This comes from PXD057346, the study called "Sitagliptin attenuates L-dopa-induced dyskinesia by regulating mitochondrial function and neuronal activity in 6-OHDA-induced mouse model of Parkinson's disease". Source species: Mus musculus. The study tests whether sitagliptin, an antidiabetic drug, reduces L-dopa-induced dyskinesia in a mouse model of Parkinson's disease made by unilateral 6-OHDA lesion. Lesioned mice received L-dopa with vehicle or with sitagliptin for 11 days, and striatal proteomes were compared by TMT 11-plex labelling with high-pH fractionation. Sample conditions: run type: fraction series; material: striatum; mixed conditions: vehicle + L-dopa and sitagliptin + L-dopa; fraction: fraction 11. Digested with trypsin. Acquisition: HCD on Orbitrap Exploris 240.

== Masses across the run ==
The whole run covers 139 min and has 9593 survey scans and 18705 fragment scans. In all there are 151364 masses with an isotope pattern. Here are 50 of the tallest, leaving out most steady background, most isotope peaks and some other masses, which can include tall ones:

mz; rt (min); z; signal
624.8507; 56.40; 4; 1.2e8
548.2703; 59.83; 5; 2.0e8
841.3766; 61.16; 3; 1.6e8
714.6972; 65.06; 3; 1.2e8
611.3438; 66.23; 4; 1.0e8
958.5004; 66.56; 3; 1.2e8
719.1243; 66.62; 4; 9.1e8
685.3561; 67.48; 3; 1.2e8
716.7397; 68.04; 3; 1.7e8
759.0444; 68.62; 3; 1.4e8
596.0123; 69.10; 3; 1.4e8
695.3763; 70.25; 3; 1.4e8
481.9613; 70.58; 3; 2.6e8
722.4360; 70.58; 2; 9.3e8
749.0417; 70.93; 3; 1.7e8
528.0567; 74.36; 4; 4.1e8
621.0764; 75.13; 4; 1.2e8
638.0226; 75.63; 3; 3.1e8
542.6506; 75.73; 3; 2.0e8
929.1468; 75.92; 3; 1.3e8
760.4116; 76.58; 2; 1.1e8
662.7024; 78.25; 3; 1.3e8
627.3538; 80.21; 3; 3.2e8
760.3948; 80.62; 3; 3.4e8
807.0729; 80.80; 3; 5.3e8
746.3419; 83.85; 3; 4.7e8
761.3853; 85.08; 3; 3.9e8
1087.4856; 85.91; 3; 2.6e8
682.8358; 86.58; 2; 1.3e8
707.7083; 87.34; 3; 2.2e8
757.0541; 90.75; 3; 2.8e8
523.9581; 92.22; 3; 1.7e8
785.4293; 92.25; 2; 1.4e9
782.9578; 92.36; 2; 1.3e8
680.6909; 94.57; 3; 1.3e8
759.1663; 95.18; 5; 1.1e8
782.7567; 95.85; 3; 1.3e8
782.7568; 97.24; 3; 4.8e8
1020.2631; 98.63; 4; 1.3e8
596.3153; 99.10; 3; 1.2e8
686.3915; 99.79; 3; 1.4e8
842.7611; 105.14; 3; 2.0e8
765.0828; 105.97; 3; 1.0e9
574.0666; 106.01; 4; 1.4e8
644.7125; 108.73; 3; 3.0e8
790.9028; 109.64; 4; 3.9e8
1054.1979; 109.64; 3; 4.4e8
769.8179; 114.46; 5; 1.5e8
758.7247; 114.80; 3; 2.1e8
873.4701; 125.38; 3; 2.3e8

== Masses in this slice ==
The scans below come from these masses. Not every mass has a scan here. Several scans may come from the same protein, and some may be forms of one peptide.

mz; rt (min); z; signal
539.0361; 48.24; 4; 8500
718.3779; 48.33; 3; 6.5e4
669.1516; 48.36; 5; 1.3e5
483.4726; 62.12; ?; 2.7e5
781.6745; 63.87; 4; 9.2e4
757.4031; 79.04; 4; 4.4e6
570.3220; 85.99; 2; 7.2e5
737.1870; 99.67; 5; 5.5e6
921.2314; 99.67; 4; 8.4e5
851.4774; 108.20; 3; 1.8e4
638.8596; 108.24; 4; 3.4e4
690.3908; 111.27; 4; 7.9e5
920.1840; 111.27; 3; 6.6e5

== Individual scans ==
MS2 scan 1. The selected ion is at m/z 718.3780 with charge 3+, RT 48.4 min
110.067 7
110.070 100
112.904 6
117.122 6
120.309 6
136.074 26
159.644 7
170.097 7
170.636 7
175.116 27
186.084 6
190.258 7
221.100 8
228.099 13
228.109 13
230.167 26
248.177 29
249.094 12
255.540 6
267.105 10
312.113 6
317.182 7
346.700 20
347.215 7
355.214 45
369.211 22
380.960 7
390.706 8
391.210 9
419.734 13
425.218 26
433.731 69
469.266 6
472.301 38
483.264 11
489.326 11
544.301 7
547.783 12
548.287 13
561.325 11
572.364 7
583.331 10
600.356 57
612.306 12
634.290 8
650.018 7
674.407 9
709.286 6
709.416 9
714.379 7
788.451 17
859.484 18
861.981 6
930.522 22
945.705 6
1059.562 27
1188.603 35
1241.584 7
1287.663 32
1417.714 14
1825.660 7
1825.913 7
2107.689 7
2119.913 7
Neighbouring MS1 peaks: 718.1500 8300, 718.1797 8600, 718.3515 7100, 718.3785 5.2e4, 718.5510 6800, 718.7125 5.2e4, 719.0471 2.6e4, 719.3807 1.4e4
Assignments:
ion	m/z
y1 +R	175.116
y5	561.325
y6 +I	674.407
y7 +N	788.451
y8 +A	859.484
y9 +A	930.522
y10 +E	1059.562
y11 +E	1188.603
y12 +V	1287.663
b2 +NK(tmt)	472.301
b3 +Q	600.356
b4++ +H	369.211
b5++ +E	433.731
b6++ +V	483.264
b7++ +E	547.783
b8++ +E	612.306
y5-NH3	544.301
b3-NH3	583.331
b5-NH3++	425.218
a3	572.364
internal AN	186.084
internal HE-H2O	249.094
internal HE	267.105
imm(H)	110.070
intact tag	230.167
b7++ 13C	548.287
Best match: NK(tmt)QHEVEEAANILTATR
Posterior probability: 0.99
From: Arf-GAP with coiled-coil, ANK repeat and PH domain-containing protein 2 (Acap2, Q6ZQK5)

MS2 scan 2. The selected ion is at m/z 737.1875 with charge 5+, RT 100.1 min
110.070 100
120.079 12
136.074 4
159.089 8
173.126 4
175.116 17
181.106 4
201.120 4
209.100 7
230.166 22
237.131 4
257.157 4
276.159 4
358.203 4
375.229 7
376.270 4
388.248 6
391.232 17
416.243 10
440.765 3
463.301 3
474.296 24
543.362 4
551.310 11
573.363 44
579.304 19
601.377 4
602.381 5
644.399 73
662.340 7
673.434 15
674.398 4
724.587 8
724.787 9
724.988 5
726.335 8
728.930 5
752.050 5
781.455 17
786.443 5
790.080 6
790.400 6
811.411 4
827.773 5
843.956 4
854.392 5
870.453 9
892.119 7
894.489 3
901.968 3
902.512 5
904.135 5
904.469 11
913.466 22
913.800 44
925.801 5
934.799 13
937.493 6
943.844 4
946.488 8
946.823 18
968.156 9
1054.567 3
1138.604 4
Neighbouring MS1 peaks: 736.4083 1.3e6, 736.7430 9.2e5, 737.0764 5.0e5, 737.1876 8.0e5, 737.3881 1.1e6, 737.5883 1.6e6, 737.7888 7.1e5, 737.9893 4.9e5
Assignments:
ion	m/z
y1 +R	175.116
y3 +TV	375.229
y4 +V	474.296
y5 +V	573.363
y6 +A	644.399
y7 +H	781.455
y7++	391.232
y8++ +V	440.765
y10 +EE	1138.604
y19+++	894.489
b1 +(tmt)-W	416.243
b2 +Y	579.304
b3 +M(ox)	726.335
b4 +Q	854.392
b16+++	934.799
y2-NH3	257.157
y3-NH3	358.203
b3-CH4SO	662.340
b4-CH4SO	790.400
a1	388.248
a2	551.310
internal VT-CO	173.126
internal HA-CO	181.106
internal VT	201.120
internal HA	209.100
internal VH	237.131
imm(H)	110.070
imm(F)	120.079
imm(Y)	136.074
imm(W)	159.089
intact tag	230.166
Best match: (tmt)-WYM(ox)QFDDDEK(tmt)QK(tmt)LIEEVHAVVTVR
Posterior probability: 0.99
From: AP-2 complex subunit sigma (Ap2s1, P62743)

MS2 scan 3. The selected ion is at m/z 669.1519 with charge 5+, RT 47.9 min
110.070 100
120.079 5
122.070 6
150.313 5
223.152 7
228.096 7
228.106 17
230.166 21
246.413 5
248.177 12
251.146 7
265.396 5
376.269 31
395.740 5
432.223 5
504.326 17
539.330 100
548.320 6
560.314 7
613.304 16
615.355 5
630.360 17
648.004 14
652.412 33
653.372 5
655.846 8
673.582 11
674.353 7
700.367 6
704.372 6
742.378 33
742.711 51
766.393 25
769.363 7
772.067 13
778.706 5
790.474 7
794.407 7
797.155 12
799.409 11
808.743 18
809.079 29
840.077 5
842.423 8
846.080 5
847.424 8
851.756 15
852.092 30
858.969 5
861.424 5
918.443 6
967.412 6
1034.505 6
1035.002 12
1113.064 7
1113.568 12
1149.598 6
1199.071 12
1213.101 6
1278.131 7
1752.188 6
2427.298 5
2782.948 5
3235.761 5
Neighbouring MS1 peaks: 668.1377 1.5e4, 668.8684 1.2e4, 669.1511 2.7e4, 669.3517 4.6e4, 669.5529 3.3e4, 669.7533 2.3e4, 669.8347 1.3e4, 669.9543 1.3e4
Assignments:
ion	m/z
y1 +K(tmt)	376.269
y2 +Y	539.330
y3 +I	652.412
b3 +(tmt)-TTQ	560.314
b4 +N	674.353
b7++ +VK(tmt)E	630.360
b15++	1113.064
b15+++	742.378
b17+++ +AQ	808.743
b18+++ +E	851.756
internal HI-CO	223.152
internal HI	251.146
imm(H)	110.070
imm(F)	120.079
intact tag	230.166
b15+++ 13C	742.711
b17+++ 13C	809.079
b18+++ 13C	852.092
b15++ 13C	1113.568
Best match: (tmt)-TTQNVK(tmt)EPGRYTFEDAQEHIYK(tmt)
Posterior probability: 0.90
From: Regulator of G-protein signaling 7 (Rgs7, O54829)

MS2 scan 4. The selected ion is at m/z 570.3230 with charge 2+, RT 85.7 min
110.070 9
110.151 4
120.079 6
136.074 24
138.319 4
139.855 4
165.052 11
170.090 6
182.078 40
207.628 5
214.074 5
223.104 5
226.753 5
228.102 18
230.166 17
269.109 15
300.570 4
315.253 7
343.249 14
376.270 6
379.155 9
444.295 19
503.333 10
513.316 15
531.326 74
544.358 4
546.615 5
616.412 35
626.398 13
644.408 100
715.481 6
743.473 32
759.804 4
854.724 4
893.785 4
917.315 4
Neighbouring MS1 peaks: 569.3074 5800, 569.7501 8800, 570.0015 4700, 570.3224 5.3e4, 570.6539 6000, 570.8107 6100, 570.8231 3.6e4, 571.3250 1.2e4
Assignments:
ion	m/z
y1 +Y	182.078
y2 +S	269.109
b1 +(tmt)-L	343.249
b2 +T	444.295
b3 +S	531.326
b4 +L	644.408
b5 +V	743.473
y3-H2O	379.155
b3-H2O	513.316
b4-H2O	626.398
a1	315.253
a3	503.333
a4	616.412
a5	715.481
imm(Y)	136.074
intact tag	230.166
Best match: (tmt)-LTSLVQSY
Posterior probability: 0.99
From: Regulator of G-protein signaling 7 (Rgs7, O54829)

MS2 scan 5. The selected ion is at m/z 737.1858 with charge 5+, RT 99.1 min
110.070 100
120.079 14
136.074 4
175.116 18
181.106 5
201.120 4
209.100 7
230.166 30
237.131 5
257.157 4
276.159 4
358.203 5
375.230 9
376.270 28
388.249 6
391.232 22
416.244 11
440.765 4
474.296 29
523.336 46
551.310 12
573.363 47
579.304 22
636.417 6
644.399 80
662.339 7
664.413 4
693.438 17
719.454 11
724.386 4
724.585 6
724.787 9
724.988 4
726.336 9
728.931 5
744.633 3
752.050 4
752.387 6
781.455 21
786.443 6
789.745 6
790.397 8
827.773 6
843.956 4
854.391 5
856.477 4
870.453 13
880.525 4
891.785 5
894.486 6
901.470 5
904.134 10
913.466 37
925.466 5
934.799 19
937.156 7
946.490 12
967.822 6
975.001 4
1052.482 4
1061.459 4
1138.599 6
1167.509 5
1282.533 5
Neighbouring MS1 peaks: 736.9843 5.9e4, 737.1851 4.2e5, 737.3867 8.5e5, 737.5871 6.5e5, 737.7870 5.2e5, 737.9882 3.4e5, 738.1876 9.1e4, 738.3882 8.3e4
Same precursor as scan 2. Recurring here: scan 2's y4, y5, y6, y7, y7++, y8++, y10 and y19+++.
Assignments:
ion	m/z
y1 +R	175.116
y3 +TV	375.230
y4 +V	474.296
y5 +V	573.363
y6 +A	644.399
y7 +H	781.455
y7++	391.232
y8 +V	880.525
y8++	440.765
y10 +EE	1138.599
y19+++	894.486
b1 +(tmt)-W	416.244
b2 +Y	579.304
b3 +M(ox)	726.336
b4 +Q	854.391
b15+++	891.785
b16+++ +E	934.799
b17+++ +V	967.822
y2-NH3	257.157
y3-NH3	358.203
b3-CH4SO	662.339
b4-CH4SO	790.397
b6-CH4SO	1052.482
b7-CH4SO	1167.509
b8-CH4SO	1282.533
a1	388.249
a2	551.310
prec-CH4SO^5	724.386
internal HA-CO	181.106
internal VT	201.120
internal HA	209.100
internal VH	237.131
imm(H)	110.070
imm(F)	120.079
imm(Y)	136.074
intact tag	230.166
prec-CH4SO^5 13C	724.585
prec-CH4SO^5 13C2	724.787
prec-CH4SO^5 13C3	724.988
Best match: (tmt)-WYM(ox)QFDDDEK(tmt)QK(tmt)LIEEVHAVVTVR
Posterior probability: 0.99
From: AP-2 complex subunit sigma (Ap2s1, P62743)

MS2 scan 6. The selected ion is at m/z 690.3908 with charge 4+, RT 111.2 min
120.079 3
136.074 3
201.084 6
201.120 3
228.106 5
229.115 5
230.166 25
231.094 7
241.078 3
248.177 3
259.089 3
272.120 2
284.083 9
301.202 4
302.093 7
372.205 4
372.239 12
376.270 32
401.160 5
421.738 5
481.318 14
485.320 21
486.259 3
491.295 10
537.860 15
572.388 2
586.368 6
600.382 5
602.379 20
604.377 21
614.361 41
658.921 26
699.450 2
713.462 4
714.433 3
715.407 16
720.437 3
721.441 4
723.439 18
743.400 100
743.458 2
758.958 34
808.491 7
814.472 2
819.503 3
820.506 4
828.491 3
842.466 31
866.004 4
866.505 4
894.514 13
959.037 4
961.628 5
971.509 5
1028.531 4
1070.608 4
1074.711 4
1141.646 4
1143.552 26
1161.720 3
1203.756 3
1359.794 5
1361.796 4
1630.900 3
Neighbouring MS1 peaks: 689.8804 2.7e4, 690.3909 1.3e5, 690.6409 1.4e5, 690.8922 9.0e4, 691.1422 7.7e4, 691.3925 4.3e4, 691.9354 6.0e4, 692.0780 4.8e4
Assignments:
ion	m/z
y1 +K(tmt)	376.270
y2 +D	491.295
y3 +L	604.377
y4 +K(tmt)	961.628
y4++	481.318
y5 +L	1074.711
y5++	537.860
y6 +E	1203.756
y6++	602.379
y7++ +L	658.921
y8++ +E	723.439
y9++ +A	758.958
y10++ +V	808.491
y11++ +D	866.004
y12++ +G	894.514
y13++ +E	959.037
b1 +(tmt)-A	301.202
b2 +A	372.239
b3 +L	485.320
b4 +E	614.361
b5 +E	743.400
b6 +V	842.466
b7 +E	971.509
b8 +G	1028.531
b9 +D	1143.552
y3-H2O	586.368
y8-H2O++	714.433
a5	715.407
a6	814.472
internal AE	201.084
internal EV-CO	201.120
internal EV	229.115
internal EE-CO	231.094
internal EE-H2O	241.078
internal EE	259.089
internal GDV	272.120
internal EGD-H2O	284.083
internal EGD	302.093
internal VEGD	401.160
internal ELK(tmt)	600.382
internal LK(tmt)LD	699.450
internal LELK(tmt)	713.462
intact tag	230.166
y11++ 13C	866.505
Best match: (tmt)-AALEEVEGDVAELELK(tmt)LDK(tmt)
Posterior probability: 0.99
From: Arf-GAP with coiled-coil, ANK repeat and PH domain-containing protein 2 (Acap2, Q6ZQK5)

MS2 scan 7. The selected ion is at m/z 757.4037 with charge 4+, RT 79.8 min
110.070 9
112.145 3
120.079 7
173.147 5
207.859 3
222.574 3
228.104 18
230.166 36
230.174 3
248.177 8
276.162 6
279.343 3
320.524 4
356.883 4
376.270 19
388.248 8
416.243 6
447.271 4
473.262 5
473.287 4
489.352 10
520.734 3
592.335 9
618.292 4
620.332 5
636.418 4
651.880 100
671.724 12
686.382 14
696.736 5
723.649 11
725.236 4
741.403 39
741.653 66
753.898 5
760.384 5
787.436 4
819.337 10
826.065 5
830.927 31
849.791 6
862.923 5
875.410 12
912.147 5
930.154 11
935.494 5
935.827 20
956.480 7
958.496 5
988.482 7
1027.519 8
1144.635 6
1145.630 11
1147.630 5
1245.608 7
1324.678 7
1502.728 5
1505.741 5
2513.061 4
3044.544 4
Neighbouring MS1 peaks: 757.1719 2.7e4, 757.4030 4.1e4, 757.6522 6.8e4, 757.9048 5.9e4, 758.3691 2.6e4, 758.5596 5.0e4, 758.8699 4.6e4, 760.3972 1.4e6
Assignments:
ion	m/z
y1 +K(tmt)	376.270
y2 +L	489.352
y3 +F	636.418
y9++	651.880
y14+++	696.736
b1 +(tmt)-W	416.243
b2 +G	473.262
b3 +F	620.332
b11++	862.923
b5-CH4SO	760.384
b6-CH4SO	875.410
a1	388.248
a3	592.335
prec-CH4SO++++	741.403
imm(F)	120.079
intact tag	230.166
prec-CH4SO++++ 13C	741.653
Best match: (tmt)-WGFGM(ox)DEALK(tmt)DPVGREQFLK(tmt)
Posterior probability: 0.90
From: Regulator of G-protein signaling 7 (Rgs7, O54829)

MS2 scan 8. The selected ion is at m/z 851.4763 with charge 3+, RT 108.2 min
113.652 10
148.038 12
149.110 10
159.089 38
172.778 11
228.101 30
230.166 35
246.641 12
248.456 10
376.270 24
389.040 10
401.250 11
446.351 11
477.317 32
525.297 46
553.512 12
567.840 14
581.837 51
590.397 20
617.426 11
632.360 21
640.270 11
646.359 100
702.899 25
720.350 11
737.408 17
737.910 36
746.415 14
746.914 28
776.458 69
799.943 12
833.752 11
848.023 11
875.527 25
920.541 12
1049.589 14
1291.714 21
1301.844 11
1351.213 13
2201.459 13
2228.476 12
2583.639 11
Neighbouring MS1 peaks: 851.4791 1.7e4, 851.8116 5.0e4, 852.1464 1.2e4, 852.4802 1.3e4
Assignments:
ion	m/z
y1 +K(tmt)	376.270
y2 +T	477.317
y3 +L	590.397
y5 +GE	776.458
y6 +V	875.527
b4	920.541
b5 +E	1049.589
b5++	525.297
b6++ +L	581.837
b7 +E	1291.714
b7++	646.359
b8++ +L	702.899
b9++ +S	746.415
b9-H2O++	737.408
imm(W)	159.089
intact tag	230.166
Best match: (tmt)-DK(tmt)AFELELSWVGELTK(tmt)
Posterior probability: 0.99
From: Proteasome subunit alpha type-3 (Psma3, O70435)

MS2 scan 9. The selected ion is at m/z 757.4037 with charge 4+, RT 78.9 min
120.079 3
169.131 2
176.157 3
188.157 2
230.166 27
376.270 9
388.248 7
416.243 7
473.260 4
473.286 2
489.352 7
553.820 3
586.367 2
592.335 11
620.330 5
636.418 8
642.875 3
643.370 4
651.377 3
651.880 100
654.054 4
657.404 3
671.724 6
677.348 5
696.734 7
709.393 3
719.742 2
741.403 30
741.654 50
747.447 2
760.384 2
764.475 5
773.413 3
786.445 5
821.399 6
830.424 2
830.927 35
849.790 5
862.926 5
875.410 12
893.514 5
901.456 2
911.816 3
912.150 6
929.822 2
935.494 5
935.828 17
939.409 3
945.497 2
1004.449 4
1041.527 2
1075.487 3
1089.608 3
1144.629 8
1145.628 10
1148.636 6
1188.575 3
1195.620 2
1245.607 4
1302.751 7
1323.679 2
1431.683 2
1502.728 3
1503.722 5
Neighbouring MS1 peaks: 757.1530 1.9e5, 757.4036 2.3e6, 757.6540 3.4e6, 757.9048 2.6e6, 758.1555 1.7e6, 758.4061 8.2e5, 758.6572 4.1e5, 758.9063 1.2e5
The same precursor as scan 7. The peaks in common include scan 7's b2, b3, b11++, y1, y2, y3, y9++ and y14+++.
Assignments:
ion	m/z
y1 +K(tmt)	376.270
y2 +L	489.352
y3 +F	636.418
y4 +Q	764.475
y5 +E	893.514
y7++ +GR	553.820
y9 +PV	1302.751
y9++	651.880
y10++ +D	709.393
y14+++	696.734
b1 +(tmt)-W	416.243
b2 +G	473.260
b3 +F	620.330
b4 +G	677.348
b6 +M(ox)D	939.409
b11++	862.926
y4-NH3	747.447
y7-NH3	1089.608
y9-H2O++	642.875
y9-NH3++	643.370
y17-NH3++	1195.620
b5-CH4SO	760.384
b6-CH4SO	875.410
b7-CH4SO	1004.449
b8-CH4SO	1075.487
b9-CH4SO	1188.575
a1	388.248
a3	592.335
prec-CH4SO++++	741.403
internal K(tmt)D	473.286
internal LK(tmt)D	586.367
internal ALK(tmt)D	657.404
imm(F)	120.079
intact tag	230.166
prec-CH4SO++++ 13C	741.654
Best match: (tmt)-WGFGM(ox)DEALK(tmt)DPVGREQFLK(tmt)
Posterior probability: 0.99
From: Regulator of G-protein signaling 7 (Rgs7, O54829)

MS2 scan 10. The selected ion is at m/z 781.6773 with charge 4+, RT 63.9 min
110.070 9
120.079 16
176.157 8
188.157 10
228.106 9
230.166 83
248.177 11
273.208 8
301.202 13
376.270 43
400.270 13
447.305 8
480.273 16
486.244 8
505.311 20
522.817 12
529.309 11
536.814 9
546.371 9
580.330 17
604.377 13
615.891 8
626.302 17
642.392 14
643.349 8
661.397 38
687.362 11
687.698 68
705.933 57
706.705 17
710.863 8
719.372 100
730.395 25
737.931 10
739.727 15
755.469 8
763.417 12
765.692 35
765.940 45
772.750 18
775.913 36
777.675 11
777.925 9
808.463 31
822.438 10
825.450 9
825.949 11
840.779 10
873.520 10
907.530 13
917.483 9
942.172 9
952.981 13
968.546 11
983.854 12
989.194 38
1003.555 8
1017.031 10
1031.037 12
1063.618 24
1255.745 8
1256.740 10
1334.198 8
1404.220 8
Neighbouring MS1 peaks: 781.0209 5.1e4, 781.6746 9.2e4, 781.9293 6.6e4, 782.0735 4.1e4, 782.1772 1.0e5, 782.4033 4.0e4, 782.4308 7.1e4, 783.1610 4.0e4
Assignments:
ion	m/z
y1 +K(tmt)	376.270
y2 +E	505.311
y3 +V	604.377
y4 +G	661.397
y5 +F	808.463
y6 +V	907.530
y8 +GV	1063.618
b1 +(tmt)-A	301.202
b2 +V	400.270
b3 +E	529.309
b4 +N	643.349
b15++	1031.037
b15+++	687.698
b16+++ +G	706.705
b17+++ +V	739.727
b18+++ +V	772.750
b20+++ +FG	840.779
a1	273.208
imm(F)	120.079
intact tag	230.166
Best match: (tmt)-AVENSSTAIGIRC(cam)K(tmt)DGVVFGVEK(tmt)
Posterior probability: 0.99
From: Proteasome subunit alpha type-3 (Psma3, O70435)

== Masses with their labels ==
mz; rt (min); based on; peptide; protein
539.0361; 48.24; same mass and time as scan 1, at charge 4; NK(tmt)QHEVEEAANILTATR; Acap2
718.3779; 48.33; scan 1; NK(tmt)QHEVEEAANILTATR; Acap2
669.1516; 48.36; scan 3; (tmt)-TTQNVK(tmt)EPGRYTFEDAQEHIYK(tmt); Rgs7
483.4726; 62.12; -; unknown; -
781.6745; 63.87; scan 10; (tmt)-AVENSSTAIGIRC(cam)K(tmt)DGVVFGVEK(tmt); Psma3
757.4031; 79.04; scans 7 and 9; (tmt)-WGFGM(ox)DEALK(tmt)DPVGREQFLK(tmt); Rgs7
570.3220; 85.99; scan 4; (tmt)-LTSLVQSY; Rgs7
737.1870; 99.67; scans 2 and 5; (tmt)-WYM(ox)QFDDDEK(tmt)QK(tmt)LIEEVHAVVTVR; Ap2s1
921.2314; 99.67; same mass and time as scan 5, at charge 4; (tmt)-WYM(ox)QFDDDEK(tmt)QK(tmt)LIEEVHAVVTVR; Ap2s1
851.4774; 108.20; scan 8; (tmt)-DK(tmt)AFELELSWVGELTK(tmt); Psma3
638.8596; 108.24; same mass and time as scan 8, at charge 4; (tmt)-DK(tmt)AFELELSWVGELTK(tmt); Psma3
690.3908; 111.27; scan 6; (tmt)-AALEEVEGDVAELELK(tmt)LDK(tmt); Acap2
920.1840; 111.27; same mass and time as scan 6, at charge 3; (tmt)-AALEEVEGDVAELELK(tmt)LDK(tmt); Acap2

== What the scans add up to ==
- Scans 1 and 6: 2 peptides of Arf-GAP with coiled-coil, ANK repeat and PH domain-containing protein 2 (Acap2, Q6ZQK5). These scans cover residues 19-37 and 147-163 of its 770 residues.
- Scans 3, 4, 7 and 9: 3 peptides of Regulator of G-protein signaling 7 (Rgs7, O54829). These scans cover residues 330-349, 407-428 and 462-469 of its 469 residues.
- Scans 8 and 10: 2 peptides of Proteasome subunit alpha type-3 (Psma3, O70435). These scans cover residues 30-52 and 207-222 of its 255 residues.